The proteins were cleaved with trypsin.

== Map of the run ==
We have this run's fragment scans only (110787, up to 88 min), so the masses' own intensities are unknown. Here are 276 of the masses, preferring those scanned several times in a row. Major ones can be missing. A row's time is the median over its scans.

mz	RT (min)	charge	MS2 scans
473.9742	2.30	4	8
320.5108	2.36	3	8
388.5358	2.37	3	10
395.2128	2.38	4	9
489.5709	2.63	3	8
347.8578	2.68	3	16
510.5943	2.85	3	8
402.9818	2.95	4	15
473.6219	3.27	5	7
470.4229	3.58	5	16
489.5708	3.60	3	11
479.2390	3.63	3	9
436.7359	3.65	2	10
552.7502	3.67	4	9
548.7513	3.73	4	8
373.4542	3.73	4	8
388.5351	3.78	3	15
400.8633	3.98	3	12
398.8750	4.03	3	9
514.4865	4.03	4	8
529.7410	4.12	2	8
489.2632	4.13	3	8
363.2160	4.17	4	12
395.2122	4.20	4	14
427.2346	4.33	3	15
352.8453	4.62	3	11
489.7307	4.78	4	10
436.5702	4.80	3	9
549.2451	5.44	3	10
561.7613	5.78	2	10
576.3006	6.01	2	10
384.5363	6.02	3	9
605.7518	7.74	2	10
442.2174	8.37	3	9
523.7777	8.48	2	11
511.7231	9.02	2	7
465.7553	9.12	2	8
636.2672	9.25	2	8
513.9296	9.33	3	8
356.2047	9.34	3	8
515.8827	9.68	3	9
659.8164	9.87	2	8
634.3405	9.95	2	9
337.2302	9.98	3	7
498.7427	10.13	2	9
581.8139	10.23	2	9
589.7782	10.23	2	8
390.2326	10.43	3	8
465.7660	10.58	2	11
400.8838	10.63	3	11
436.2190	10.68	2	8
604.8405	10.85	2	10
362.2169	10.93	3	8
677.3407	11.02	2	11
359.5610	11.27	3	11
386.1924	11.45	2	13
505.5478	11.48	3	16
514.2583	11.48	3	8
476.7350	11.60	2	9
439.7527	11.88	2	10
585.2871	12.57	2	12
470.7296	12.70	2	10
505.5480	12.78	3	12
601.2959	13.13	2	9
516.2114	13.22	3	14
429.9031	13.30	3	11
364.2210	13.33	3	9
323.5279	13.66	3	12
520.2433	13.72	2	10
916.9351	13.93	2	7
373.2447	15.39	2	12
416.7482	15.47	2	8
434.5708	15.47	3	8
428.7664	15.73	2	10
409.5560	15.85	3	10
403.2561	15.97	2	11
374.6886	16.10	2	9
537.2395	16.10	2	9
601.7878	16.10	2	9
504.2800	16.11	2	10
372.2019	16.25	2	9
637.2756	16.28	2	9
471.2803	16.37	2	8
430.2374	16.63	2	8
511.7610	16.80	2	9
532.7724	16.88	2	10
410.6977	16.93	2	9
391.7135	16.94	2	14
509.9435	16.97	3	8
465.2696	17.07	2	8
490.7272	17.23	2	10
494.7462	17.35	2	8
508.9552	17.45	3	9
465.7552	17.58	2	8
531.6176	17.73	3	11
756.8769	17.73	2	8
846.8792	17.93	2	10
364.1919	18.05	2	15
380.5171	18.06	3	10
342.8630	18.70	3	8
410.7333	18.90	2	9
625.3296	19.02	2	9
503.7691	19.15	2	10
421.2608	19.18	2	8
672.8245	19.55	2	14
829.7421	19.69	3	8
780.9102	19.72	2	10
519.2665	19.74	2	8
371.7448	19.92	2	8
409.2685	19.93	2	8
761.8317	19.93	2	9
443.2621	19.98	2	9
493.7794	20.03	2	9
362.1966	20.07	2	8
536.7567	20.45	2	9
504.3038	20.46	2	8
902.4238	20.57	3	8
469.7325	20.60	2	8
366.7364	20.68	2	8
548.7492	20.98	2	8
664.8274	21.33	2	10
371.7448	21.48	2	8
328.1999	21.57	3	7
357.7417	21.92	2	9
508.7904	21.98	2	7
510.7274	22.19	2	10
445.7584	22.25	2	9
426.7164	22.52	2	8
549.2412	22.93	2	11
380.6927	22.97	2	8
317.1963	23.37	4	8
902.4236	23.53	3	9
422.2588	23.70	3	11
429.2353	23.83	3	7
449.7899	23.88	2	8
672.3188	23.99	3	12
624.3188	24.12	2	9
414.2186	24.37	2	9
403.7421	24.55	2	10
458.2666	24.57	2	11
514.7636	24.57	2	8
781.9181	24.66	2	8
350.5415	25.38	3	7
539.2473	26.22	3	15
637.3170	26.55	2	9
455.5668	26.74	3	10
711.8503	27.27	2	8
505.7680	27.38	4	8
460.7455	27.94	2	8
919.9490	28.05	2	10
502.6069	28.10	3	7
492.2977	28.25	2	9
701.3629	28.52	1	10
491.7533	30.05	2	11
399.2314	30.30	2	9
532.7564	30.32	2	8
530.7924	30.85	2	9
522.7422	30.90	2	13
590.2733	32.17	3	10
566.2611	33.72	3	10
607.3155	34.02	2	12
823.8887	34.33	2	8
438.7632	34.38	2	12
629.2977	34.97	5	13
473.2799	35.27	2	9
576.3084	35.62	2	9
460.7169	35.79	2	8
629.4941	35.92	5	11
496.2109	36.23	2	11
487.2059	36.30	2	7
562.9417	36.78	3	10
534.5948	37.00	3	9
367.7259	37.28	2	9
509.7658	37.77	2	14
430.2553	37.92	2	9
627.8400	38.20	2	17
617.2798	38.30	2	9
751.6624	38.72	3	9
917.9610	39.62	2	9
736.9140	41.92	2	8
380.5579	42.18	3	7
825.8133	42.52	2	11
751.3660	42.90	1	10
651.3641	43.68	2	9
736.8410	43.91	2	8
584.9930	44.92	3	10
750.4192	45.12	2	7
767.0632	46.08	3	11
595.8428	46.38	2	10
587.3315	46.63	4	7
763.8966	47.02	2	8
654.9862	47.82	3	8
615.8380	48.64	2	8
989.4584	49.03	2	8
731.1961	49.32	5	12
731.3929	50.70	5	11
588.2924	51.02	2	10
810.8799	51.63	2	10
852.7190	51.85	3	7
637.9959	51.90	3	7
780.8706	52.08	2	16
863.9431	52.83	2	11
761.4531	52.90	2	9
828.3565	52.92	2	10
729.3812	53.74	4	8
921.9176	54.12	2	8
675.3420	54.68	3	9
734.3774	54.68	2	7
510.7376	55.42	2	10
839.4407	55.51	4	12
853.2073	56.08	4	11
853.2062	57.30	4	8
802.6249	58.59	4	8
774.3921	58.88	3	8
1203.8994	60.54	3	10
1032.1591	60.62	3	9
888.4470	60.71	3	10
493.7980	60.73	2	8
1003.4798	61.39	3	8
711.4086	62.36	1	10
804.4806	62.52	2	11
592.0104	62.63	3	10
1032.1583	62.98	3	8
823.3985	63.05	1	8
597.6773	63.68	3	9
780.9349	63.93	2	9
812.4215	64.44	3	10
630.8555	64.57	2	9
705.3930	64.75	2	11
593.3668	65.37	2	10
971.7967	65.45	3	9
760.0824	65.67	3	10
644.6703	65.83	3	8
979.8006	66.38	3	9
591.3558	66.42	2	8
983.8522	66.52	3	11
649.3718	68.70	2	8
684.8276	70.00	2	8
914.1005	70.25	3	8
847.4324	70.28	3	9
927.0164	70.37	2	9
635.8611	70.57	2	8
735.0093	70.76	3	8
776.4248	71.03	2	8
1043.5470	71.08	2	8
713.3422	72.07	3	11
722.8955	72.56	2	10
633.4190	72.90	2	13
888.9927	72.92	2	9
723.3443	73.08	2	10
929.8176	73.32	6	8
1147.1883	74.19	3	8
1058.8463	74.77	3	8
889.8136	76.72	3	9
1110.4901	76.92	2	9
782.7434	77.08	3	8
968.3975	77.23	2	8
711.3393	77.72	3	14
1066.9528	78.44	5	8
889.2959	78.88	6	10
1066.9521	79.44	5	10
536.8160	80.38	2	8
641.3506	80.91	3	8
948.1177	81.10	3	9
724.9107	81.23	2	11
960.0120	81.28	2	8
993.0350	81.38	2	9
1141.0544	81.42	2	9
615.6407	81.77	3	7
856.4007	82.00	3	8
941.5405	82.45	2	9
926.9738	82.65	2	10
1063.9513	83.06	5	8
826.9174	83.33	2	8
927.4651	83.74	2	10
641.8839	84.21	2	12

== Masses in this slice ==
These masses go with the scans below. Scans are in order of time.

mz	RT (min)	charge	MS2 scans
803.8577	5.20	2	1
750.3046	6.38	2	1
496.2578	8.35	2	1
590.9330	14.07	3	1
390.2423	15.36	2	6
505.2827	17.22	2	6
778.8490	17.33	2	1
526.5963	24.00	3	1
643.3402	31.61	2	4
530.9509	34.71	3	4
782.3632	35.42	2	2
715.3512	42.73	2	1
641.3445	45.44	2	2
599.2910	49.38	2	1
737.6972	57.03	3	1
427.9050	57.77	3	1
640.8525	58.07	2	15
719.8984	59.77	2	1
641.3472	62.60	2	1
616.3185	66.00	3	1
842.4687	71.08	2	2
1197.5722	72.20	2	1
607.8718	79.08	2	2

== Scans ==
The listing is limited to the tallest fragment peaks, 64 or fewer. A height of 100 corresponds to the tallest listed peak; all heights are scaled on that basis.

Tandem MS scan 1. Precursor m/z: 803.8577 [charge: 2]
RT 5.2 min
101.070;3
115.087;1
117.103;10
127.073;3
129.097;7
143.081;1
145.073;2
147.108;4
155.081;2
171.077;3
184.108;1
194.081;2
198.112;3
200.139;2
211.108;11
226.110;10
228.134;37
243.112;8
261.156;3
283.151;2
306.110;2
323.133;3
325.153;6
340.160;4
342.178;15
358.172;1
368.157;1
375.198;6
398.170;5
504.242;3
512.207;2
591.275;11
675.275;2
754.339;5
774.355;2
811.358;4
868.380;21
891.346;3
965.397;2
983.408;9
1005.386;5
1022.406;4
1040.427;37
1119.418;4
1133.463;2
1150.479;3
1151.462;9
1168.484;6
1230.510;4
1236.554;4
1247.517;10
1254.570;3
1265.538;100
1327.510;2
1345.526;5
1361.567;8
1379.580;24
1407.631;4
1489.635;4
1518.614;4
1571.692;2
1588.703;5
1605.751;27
Ion assignments: 261.156 (y2); 375.198 (y3); 504.242 (y4); 591.275 (y5); 754.339 (y6); 811.358 (y7); 868.380 (y8); 983.408 (y9); 1040.427 (y10); 1168.484 (y11); 1265.538 (y12); 1379.580 (y13); 228.134 (b2); 342.178 (b3); 358.172 (y3-NH3); 965.397 (y9-H2O); 512.207 (y10-NH3++); 1150.479 (y11-H2O); 1151.462 (y11-NH3); 1361.567 (y13-H2O); 1489.635 (y14-H2O); 211.108 (b2-NH3); 325.153 (b3-NH3); 200.139 (a2); 340.160 (int QNP); 398.170 (int PQGD); 101.070 (immonium Q)
First choice: VQNPQGDGGYSENNK
Estimated confidence: 99%
Other candidates: none

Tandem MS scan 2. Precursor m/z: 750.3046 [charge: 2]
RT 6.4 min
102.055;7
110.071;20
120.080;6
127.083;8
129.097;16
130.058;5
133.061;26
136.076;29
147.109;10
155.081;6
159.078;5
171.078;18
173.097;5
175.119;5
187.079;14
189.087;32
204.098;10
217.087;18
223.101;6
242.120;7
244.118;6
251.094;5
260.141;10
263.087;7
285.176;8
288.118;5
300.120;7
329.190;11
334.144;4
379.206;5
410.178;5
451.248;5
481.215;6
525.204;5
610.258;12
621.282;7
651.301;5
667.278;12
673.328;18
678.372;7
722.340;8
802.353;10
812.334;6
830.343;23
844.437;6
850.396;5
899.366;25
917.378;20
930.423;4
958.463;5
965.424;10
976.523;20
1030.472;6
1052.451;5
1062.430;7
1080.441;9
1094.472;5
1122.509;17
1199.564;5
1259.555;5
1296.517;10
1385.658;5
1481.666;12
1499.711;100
Ion assignments: 133.061 (y1); 204.098 (y2); 410.178 (b4); 481.215 (b5); 610.258 (b6); 667.278 (b7); 334.144 (b7++); 830.343 (b8); 917.378 (b9); 1080.441 (b10); 1296.517 (b12); 812.334 (b8-H2O); 899.366 (b9-H2O); 1062.430 (b10-H2O); 802.353 (a8); 1052.451 (a10); 288.118 (int TDA); 102.055 (immonium E); 110.071 (immonium H); 136.076 (immonium Y)
First choice: HSGQAEGYSYTDAN
Estimated confidence: 99%
Other candidates: none

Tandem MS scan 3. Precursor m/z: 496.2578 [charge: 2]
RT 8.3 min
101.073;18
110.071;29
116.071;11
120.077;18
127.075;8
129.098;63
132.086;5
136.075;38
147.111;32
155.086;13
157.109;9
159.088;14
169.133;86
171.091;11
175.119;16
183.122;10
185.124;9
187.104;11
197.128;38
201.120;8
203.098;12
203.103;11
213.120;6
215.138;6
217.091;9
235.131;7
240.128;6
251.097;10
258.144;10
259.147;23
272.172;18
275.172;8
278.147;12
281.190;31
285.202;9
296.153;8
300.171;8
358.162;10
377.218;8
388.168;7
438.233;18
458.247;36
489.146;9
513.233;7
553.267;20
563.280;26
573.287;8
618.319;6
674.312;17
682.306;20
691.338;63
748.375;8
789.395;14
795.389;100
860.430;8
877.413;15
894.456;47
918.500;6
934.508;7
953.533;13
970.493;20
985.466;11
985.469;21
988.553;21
Ion assignments: 147.111 (y1); 275.172 (y2); 438.233 (y3); 553.267 (y4); 682.306 (y5); 795.389 (y6); 894.456 (y7); 197.128 (b2); 258.144 (y2-NH3); 877.413 (y7-NH3); 169.133 (a2); 358.162 (int LED); 136.075 (immonium Y)
First choice: PVLEDYQK
Estimated confidence: 99%
Other candidates: none

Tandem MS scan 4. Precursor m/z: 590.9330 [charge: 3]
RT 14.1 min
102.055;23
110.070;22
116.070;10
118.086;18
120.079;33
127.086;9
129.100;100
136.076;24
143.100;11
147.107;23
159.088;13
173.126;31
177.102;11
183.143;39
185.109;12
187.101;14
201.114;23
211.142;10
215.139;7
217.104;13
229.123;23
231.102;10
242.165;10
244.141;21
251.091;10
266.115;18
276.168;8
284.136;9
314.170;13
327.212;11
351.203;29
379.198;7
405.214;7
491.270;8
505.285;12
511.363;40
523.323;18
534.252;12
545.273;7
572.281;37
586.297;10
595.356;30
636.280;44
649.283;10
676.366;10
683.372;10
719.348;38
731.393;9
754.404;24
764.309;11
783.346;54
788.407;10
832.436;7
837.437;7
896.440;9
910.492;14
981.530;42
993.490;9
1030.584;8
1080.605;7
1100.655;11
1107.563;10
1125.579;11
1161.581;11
Ion assignments: 276.168 (y2); 405.214 (y3); 534.252 (y4); 649.283 (y5); 764.309 (y6); 102.055 (immonium E); 120.079 (immonium F)
First choice: KILFEM[Oxidation]DNDDEETR
Estimated confidence: 80%
Other candidates: none

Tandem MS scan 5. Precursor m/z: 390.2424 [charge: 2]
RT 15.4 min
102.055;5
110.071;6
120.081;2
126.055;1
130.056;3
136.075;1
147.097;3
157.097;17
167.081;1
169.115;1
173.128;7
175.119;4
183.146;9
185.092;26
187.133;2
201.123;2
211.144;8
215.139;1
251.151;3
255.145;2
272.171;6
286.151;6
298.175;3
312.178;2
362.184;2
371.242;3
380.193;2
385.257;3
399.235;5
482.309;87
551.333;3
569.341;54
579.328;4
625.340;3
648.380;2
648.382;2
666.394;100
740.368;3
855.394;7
Ion assignments: 175.119 (y1); 272.171 (y2); 385.257 (y3); 482.309 (y4); 569.341 (y5); 666.394 (y6); 211.144 (b2); 298.175 (b3); 255.145 (y2-NH3); 551.333 (y5-H2O); 648.382 (y6-H2O); 157.097 (int PS-CO); 167.081 (int PS-H2O); 185.092 (int PS)
First choice: IPSPLPR
Estimated confidence: 95%
Other candidates: none

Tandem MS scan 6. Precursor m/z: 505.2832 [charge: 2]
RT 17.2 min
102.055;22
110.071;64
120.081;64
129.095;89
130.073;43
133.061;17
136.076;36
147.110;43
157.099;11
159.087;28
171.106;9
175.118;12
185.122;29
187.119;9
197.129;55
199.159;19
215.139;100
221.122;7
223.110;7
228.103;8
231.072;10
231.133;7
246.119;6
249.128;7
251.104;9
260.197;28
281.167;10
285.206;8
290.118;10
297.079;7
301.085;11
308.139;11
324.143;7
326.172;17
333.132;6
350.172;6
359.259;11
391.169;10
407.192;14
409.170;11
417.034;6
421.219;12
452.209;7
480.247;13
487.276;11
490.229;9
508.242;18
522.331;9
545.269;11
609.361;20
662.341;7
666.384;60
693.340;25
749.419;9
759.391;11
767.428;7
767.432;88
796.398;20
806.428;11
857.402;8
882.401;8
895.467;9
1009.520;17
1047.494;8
Ion assignments: 147.110 (y1); 260.197 (y2); 359.259 (y3); 522.331 (y4); 609.361 (y5); 666.384 (y6); 767.428 (y7); 749.419 (y7-H2O); 326.172 (b3-H2O); 102.055 (a1); 215.139 (a2); 350.172 (int SYV); 407.192 (int GSYV); 409.170 (int TGSY); 136.076 (immonium Y)
First choice: EITGSYVIK
Estimated confidence: 99%
Other candidates: none

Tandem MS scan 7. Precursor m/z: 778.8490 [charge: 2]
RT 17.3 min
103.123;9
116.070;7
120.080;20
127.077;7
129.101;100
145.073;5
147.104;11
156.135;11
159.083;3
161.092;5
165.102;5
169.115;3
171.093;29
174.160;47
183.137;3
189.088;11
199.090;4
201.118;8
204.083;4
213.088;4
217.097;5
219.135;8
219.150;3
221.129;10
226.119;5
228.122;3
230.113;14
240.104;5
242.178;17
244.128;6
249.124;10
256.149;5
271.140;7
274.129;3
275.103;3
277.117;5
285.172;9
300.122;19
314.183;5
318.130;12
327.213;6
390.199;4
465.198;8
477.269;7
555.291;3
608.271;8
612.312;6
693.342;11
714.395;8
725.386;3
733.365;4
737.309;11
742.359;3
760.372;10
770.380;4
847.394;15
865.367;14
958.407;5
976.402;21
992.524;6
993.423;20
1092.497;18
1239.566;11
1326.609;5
Ion assignments: 390.199 (y3); 608.271 (y4); 737.309 (y5); 865.367 (y6); 993.423 (y7); 1092.497 (y8); 1239.566 (y9); 189.088 (b2); 318.130 (b3); 465.198 (b4); 129.101 (y1-H2O); 976.402 (y7-NH3); 300.122 (b3-H2O); 161.092 (a2); 120.080 (immonium F)
First choice: STEFVQQEW[Dioxidation]NEK
Estimated confidence: 90%
Other candidates: none

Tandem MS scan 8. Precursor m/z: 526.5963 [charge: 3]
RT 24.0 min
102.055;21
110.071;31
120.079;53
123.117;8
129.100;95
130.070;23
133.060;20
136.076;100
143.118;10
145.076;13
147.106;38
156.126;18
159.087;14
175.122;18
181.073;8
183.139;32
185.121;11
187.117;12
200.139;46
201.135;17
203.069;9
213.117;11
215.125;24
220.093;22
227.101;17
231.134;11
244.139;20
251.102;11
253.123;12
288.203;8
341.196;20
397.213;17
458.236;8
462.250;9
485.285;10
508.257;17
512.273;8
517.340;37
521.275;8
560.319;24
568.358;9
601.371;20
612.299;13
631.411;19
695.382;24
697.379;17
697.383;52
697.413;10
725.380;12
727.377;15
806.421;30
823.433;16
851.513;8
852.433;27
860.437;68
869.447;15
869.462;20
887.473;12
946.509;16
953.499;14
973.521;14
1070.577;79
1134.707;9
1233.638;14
Ion assignments: 175.122 (y1); 288.203 (y2); 560.319 (y5); 697.379 (y6); 860.437 (y7); 973.521 (y8); 1070.577 (y9); 1233.638 (y10); 215.125 (y4-NH3++); 102.055 (a1); 110.071 (immonium H); 136.076 (immonium Y)
First choice: EDVYPLYHNASLR isolated at M+1
Estimated confidence: 99%
Other candidates: none

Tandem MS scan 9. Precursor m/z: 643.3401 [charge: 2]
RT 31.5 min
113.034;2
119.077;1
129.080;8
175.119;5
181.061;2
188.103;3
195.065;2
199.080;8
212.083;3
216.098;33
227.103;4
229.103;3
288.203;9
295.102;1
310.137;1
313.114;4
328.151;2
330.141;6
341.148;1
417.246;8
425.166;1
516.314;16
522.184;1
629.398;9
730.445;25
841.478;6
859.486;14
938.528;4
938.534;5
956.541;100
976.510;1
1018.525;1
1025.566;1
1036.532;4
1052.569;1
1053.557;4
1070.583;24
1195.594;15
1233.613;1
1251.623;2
Ion assignments: 175.119 (y1); 288.203 (y2); 417.246 (y3); 516.314 (y4); 629.398 (y5); 730.445 (y6); 859.486 (y7); 956.541 (y8); 1070.583 (y9); 216.098 (b2); 330.141 (b3); 841.478 (y7-H2O); 938.528 (y8-H2O); 1052.569 (y9-H2O); 1053.557 (y9-NH3); 313.114 (b3-NH3); 188.103 (a2); 227.103 (int PE); 310.137 (int PET-H2O); 328.151 (int PET); 341.148 (int NPE)
First choice: TNNPETLVELR
Estimated confidence: 99%
Other candidates: none

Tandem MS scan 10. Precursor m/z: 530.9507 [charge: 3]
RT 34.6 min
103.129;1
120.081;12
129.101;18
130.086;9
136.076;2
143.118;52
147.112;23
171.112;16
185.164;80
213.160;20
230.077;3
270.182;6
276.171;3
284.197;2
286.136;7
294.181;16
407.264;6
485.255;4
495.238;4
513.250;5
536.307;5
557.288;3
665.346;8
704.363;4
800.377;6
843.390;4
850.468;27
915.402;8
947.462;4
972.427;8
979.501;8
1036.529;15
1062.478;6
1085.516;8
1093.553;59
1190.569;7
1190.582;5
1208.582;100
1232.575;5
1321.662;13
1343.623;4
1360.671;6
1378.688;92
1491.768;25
Ion assignments: 147.112 (y1); 294.181 (y2); 407.264 (y3); 536.307 (y4); 665.346 (y5); 850.468 (y7); 979.501 (y8); 1036.529 (y9); 1093.553 (y10); 1208.582 (y11); 1321.662 (y12); 1378.688 (y13); 1491.768 (y14); 213.160 (b2); 270.182 (b3); 129.101 (y1-H2O); 130.086 (y1-NH3); 276.171 (y2-H2O); 1190.569 (y11-H2O); 1360.671 (y13-H2O); 185.164 (a2); 143.118 (int LG-CO); 171.112 (int LG); 230.077 (int DGG); 284.197 (int LGI); 120.081 (immonium F)
First choice: VLGIDGGEGKEELFK
Estimated confidence: 99%
Other candidates: none

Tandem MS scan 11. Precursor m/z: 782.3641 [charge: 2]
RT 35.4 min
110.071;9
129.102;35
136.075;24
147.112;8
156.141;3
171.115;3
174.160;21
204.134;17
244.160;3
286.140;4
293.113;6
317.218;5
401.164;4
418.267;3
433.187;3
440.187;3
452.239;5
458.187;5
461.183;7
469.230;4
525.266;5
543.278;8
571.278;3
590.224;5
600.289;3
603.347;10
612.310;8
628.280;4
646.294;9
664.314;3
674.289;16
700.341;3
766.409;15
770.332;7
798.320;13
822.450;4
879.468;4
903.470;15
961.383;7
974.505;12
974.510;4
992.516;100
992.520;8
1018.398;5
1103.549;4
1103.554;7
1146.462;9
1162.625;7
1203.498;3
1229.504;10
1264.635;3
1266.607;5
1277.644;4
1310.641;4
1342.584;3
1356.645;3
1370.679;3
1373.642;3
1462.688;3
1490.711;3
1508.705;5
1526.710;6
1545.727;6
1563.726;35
Ion assignments: 147.112 (y1); 204.134 (y2); 317.218 (y3); 418.267 (y4); 603.347 (y6); 766.409 (y7); 903.470 (y8); 452.239 (y8++); 974.505 (y9); 1103.549 (y10); 1266.607 (y11); 461.183 (b3); 590.224 (b4); 798.320 (b6); 961.383 (b7); 1018.398 (b8); 1146.462 (b9); 129.102 (y1-H2O); 1229.504 (b10-H2O); 1342.584 (b11-H2O); 433.187 (a3); 1563.726 (p); 110.071 (immonium H); 136.075 (immonium Y)
First choice: [Gln->pyro-Glu]-QWYEAHYGQTLGK
Estimated confidence: 99%
Other candidates: none

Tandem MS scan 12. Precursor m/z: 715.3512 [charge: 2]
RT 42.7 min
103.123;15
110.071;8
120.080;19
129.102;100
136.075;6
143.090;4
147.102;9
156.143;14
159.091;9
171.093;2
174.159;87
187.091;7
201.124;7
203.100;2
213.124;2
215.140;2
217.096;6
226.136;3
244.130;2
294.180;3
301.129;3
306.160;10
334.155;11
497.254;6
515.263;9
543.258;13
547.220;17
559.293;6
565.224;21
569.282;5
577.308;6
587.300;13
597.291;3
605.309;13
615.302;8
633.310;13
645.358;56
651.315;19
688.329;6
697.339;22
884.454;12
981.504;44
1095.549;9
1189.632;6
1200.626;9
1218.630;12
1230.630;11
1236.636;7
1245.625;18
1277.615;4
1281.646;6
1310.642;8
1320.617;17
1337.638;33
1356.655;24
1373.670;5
Ion assignments: 294.180 (y2); 884.454 (y7); 981.504 (y8); 1095.549 (y9); 334.155 (b2); 129.102 (y1-H2O); 306.160 (a2); 120.080 (immonium F); 136.075 (immonium Y); 159.091 (immonium W)
First choice: FWNPPTQYTFK isolated at M+1
Estimated confidence: 85%
Other candidates: none

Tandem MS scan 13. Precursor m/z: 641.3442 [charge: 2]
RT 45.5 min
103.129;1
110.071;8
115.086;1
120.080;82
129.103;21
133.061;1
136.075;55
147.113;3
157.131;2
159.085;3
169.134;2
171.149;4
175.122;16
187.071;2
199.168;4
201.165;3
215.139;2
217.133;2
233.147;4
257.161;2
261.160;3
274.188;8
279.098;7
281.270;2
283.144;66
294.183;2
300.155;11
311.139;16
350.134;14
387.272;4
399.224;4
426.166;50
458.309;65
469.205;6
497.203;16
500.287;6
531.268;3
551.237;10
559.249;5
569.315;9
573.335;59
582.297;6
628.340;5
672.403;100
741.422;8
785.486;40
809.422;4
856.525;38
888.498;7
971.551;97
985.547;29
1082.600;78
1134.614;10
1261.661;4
Ion assignments: 175.122 (y1); 274.188 (y2); 387.272 (y3); 458.309 (y4); 573.335 (y5); 672.403 (y6); 785.486 (y7); 856.525 (y8); 971.551 (y9); 1134.614 (y10); 311.139 (b2); 426.166 (b3); 497.203 (b4); 257.161 (y2-NH3); 283.144 (a2); 469.205 (a4); 187.071 (int DA); 279.098 (int YD); 300.155 (int DAI); 350.134 (int YDA); 399.224 (int DAIV); 120.080 (immonium F); 136.075 (immonium Y)
First choice: FYDAIVN[Deamidated]ALVR
Estimated confidence: 99%
Other candidates: none

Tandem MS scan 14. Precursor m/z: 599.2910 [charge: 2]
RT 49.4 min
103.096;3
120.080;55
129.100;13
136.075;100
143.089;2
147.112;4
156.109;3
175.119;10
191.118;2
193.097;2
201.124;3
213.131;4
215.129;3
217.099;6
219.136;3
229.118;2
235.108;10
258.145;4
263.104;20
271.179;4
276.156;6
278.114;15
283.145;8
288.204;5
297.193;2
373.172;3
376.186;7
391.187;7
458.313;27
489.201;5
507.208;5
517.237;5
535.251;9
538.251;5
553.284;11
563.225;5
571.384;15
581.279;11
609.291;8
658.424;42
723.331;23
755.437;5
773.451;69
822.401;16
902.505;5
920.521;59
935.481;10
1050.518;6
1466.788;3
Ion assignments: 147.112 (y1); 276.156 (y2); 391.187 (y3); 538.251 (y4); 609.291 (y5); 723.331 (y6); 822.401 (y7); 935.481 (y8); 1050.518 (y9); 263.104 (b2); 376.186 (b3); 258.145 (y2-H2O); 373.172 (y3-H2O); 517.237 (y9-NH3++); 235.108 (a2); 120.080 (immonium F)
First choice: FDLVNAFDEK
Estimated confidence: 99%
Other candidates: none

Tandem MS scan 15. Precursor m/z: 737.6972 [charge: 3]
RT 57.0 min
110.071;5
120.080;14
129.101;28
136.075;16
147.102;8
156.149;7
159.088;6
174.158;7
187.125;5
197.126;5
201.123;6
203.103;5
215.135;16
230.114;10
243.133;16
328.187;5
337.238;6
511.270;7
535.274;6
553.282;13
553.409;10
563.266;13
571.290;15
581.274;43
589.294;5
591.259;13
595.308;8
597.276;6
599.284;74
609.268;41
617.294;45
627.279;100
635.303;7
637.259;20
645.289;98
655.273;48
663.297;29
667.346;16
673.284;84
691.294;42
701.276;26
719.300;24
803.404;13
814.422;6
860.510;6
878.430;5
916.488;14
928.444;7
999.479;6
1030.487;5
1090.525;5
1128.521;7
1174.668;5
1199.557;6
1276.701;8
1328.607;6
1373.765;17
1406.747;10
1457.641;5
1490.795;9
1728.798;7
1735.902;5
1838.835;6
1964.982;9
Ion assignments: 814.422 (y7); 1030.487 (y9); 803.404 (b7); 916.488 (b8); 129.101 (y1-H2O); 120.080 (immonium F); 136.075 (immonium Y)
First choice: FREDALALYTSEAFSTNFK isolated at M+1
Estimated confidence: 55%
Other candidates: none

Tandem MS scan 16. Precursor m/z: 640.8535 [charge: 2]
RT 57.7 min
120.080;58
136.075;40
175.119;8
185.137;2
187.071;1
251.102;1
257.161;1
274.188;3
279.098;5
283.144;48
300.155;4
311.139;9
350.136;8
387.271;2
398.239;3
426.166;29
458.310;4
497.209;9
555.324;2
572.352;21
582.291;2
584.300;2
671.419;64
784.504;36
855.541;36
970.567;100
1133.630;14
Against scan 13, this peptide measures about 0.98 Da lighter. Recurring here: scan 13's b2, b3, b4, y1, y2, y3 and y4. Moved by the same mass: that scan's y5 to 572.352, y6 to 671.419, y7 to 784.504, y8 to 855.541, y9 to 970.567.
Ion assignments: 175.119 (y1); 274.188 (y2); 387.271 (y3); 458.310 (y4); 572.352 (y5); 671.419 (y6); 784.504 (y7); 855.541 (y8); 970.567 (y9); 1133.630 (y10); 311.139 (b2); 426.166 (b3); 497.209 (b4); 257.161 (y2-NH3); 555.324 (y5-NH3); 283.144 (a2); 187.071 (int DA); 251.102 (int YD-CO); 279.098 (int YD); 300.155 (int DAI); 350.136 (int YDA); 398.239 (int AIVN); 120.080 (immonium F); 136.075 (immonium Y)
First choice: FYDAIVNALVR
Estimated confidence: 99%
Other candidates: none

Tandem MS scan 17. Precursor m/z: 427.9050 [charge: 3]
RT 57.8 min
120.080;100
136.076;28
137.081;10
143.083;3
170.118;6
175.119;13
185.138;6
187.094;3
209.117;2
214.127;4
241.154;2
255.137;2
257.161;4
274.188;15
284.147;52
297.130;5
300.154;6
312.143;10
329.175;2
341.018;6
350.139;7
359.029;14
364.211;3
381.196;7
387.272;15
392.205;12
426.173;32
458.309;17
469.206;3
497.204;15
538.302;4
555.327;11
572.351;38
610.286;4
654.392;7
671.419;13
Ion assignments: 175.119 (y1); 274.188 (y2); 387.272 (y3); 458.309 (y4); 572.351 (y5); 671.419 (y6); 497.204 (b4); 610.286 (b5); 257.161 (y2-NH3); 555.327 (y5-NH3); 654.392 (y6-NH3); 469.206 (a4); 300.154 (int DAI); 120.080 (immonium F); 136.076 (immonium Y)
First choice: FYDAIVNALVR isolated at M+1
Estimated confidence: 99%
Other candidates: none

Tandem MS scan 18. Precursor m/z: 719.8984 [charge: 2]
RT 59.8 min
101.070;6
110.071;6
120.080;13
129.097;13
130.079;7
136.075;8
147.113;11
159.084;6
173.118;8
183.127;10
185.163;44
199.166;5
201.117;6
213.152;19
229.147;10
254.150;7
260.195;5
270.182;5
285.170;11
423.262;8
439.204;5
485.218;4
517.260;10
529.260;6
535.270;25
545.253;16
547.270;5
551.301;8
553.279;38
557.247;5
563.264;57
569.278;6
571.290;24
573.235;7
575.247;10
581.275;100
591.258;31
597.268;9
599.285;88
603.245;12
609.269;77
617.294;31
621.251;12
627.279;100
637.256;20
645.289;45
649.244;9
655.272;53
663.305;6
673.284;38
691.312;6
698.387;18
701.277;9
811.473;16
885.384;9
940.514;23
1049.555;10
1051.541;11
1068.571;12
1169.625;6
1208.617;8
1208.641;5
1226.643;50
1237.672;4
Ion assignments: 147.113 (y1); 260.195 (y2); 423.262 (y3); 698.387 (y5); 811.473 (y6); 940.514 (y7); 1068.571 (y8); 1169.625 (y9); 1226.643 (y10); 270.182 (b3); 1051.541 (y8-NH3); 1208.641 (y10-H2O); 185.163 (a2); 101.070 (immonium Q); 120.080 (immonium F); 136.075 (immonium Y)
First choice: VLGTQELFQYLK
Estimated confidence: 99%
Other candidates: none

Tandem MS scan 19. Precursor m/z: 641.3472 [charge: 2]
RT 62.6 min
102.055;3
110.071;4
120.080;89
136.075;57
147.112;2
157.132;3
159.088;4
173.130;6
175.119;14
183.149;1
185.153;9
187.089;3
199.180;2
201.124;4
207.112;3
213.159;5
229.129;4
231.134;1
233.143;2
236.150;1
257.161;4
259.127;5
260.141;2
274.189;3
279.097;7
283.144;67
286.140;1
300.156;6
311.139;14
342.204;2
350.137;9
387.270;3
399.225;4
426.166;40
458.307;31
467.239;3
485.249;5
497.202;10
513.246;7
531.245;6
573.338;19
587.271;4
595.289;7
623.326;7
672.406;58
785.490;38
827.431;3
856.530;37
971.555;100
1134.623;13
Same precursor as scan 13, but 17 min later. The peaks in common include scan 13's y3, y4, y5, y6, y7, y8, y9 and y10.
Ion assignments: 175.119 (y1); 274.189 (y2); 387.270 (y3); 458.307 (y4); 573.338 (y5); 672.406 (y6); 785.490 (y7); 856.530 (y8); 971.555 (y9); 1134.623 (y10); 311.139 (b2); 426.166 (b3); 497.202 (b4); 257.161 (y2-NH3); 283.144 (a2); 213.159 (int IV); 279.097 (int YD); 286.140 (int VN[Deamidated]A); 300.156 (int DAI); 350.137 (int YDA); 399.225 (int DAIV); 120.080 (immonium F); 136.075 (immonium Y)
First choice: FYDAIVN[Deamidated]ALVR
Estimated confidence: 99%
Other candidates: none

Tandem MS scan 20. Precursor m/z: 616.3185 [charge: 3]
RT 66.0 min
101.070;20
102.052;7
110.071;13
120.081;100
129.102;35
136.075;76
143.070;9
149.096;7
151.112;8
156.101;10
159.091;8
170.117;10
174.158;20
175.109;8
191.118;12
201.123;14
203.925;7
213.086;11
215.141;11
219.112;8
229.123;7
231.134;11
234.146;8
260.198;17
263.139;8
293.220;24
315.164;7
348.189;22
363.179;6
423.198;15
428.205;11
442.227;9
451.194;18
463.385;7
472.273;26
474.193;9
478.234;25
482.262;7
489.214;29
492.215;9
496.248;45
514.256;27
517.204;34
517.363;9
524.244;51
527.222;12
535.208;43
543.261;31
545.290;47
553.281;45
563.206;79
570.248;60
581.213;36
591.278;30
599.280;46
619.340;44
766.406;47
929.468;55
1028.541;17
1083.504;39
Ion assignments: 234.146 (y2); 348.189 (y3); 619.340 (y6); 766.406 (y7); 929.468 (y8); 1028.541 (y9); 219.112 (b2); 492.215 (b5); 591.278 (b6); 129.102 (y1-H2O); 474.193 (b5-H2O); 191.118 (a2); 315.164 (int LNS); 101.070 (immonium Q); 120.081 (immonium F); 136.075 (immonium Y)
First choice: FAGSEVVQVYFSALNSK isolated at M+1
Estimated confidence: 99%
Other candidates: none

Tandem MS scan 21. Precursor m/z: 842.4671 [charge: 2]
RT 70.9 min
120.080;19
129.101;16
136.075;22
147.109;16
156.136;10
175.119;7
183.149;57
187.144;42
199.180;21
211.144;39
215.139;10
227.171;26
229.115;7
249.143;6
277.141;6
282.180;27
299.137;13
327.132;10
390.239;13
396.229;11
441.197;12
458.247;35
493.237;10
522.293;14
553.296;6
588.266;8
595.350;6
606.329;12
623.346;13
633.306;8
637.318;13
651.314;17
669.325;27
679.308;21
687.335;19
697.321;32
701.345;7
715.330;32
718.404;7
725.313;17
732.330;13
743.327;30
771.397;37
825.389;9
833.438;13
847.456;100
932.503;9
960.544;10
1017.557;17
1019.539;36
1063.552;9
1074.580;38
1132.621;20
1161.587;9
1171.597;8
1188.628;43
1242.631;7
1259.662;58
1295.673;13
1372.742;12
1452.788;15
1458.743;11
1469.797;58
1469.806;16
Ion assignments: 522.293 (y4); 637.318 (y5); 847.456 (y7); 960.544 (y8); 1017.557 (y9); 1074.580 (y10); 1188.628 (y11); 1259.662 (y12); 1372.742 (y13); 1469.797 (y14); 215.139 (b2); 129.101 (y1-H2O); 390.239 (y3-NH3); 1171.597 (y11-NH3); 1242.631 (y12-NH3); 1452.788 (y14-NH3); 187.144 (a2); 282.180 (int PLA); 441.197 (int PIDD); 588.266 (int PIDDF); 701.345 (int PIDDFL); 120.080 (immonium F)
First choice: TIPLANGGLPIDDFLK
Estimated confidence: 99%
Other candidates: none

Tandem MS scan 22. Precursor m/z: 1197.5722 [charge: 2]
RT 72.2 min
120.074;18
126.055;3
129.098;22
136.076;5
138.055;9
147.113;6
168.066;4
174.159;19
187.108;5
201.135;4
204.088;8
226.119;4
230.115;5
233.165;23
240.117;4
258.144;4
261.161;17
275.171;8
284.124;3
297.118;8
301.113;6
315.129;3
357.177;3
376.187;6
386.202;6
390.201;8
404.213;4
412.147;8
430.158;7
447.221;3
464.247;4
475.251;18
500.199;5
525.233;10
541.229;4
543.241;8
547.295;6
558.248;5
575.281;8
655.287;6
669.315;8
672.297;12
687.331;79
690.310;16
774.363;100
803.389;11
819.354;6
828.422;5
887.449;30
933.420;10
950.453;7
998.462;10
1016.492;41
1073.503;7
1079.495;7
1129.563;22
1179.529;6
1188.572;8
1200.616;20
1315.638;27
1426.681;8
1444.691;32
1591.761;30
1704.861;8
Ion assignments: 147.113 (y1); 275.171 (y2); 404.213 (y3); 475.251 (y4); 687.331 (y6); 774.363 (y7); 887.449 (y8); 1016.492 (y9); 1129.563 (y10); 1200.616 (y11); 1315.638 (y12); 1444.691 (y13); 1591.761 (y14); 261.161 (b2); 390.201 (b3); 447.221 (b4); 575.281 (b5); 690.310 (b6); 803.389 (b7); 950.453 (b8); 1079.495 (b9); 258.144 (y2-NH3); 386.202 (y3-H2O); 669.315 (y6-H2O); 998.462 (y9-H2O); 1426.681 (y13-H2O); 558.248 (b5-NH3); 672.297 (b6-H2O); 933.420 (b8-NH3); 233.165 (a2); 1188.572 (p-H2O++); 284.124 (int PDA); 297.118 (int EGQ-H2O); 301.113 (int GQD); 315.129 (int EGQ); 357.177 (int QDL); 376.187 (int DLF); 430.158 (int EGQD); 541.229 (int PDAEQ)
First choice: FLEGQDLFEDALEISPDAEQK
Estimated confidence: 99%
Other candidates: none

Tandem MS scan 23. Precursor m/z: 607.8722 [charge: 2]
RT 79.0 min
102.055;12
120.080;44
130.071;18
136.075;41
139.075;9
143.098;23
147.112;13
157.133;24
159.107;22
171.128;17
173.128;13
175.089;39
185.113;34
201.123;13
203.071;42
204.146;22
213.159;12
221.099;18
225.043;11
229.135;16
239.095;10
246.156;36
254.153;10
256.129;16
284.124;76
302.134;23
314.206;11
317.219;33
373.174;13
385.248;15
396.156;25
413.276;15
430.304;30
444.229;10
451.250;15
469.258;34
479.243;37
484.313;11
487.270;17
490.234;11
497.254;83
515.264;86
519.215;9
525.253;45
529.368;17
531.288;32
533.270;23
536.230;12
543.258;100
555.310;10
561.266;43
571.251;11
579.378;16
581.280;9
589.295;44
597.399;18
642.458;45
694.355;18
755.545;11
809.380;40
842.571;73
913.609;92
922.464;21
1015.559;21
Ion assignments: 147.112 (y1); 317.219 (y3); 430.304 (y4); 529.368 (y5); 642.458 (y6); 755.545 (y7); 842.571 (y8); 913.609 (y9); 302.134 (b3); 373.174 (b4); 413.276 (y4-NH3); 284.124 (b3-H2O); 314.206 (int SIL); 385.248 (int ASIL)
First choice: DSVASILVLLGK
Estimated confidence: 99%
Other candidates: none

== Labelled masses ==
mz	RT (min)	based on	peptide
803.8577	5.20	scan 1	VQNPQGDGGYSENNK
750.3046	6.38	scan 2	HSGQAEGYSYTDAN
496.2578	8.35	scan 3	PVLEDYQK
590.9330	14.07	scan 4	KILFEM[Oxidation]DNDDEETR (uncertain)
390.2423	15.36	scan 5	IPSPLPR
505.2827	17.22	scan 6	EITGSYVIK
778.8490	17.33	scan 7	STEFVQQEW[Dioxidation]NEK
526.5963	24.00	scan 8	EDVYPLYHNASLR isolated at M+1
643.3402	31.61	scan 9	TNNPETLVELR
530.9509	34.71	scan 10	VLGIDGGEGKEELFK
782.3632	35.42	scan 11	[Gln->pyro-Glu]-QWYEAHYGQTLGK
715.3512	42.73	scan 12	FWNPPTQYTFK isolated at M+1
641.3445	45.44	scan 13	FYDAIVN[Deamidated]ALVR
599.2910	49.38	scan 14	FDLVNAFDEK
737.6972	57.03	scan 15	FREDALALYTSEAFSTNFK isolated at M+1 (uncertain)
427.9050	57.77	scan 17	FYDAIVNALVR isolated at M+1
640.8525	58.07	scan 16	FYDAIVNALVR
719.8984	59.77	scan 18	VLGTQELFQYLK
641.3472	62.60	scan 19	FYDAIVN[Deamidated]ALVR
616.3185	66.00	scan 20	FAGSEVVQVYFSALNSK isolated at M+1
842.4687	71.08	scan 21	TIPLANGGLPIDDFLK
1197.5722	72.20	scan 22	FLEGQDLFEDALEISPDAEQK
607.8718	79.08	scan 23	DSVASILVLLGK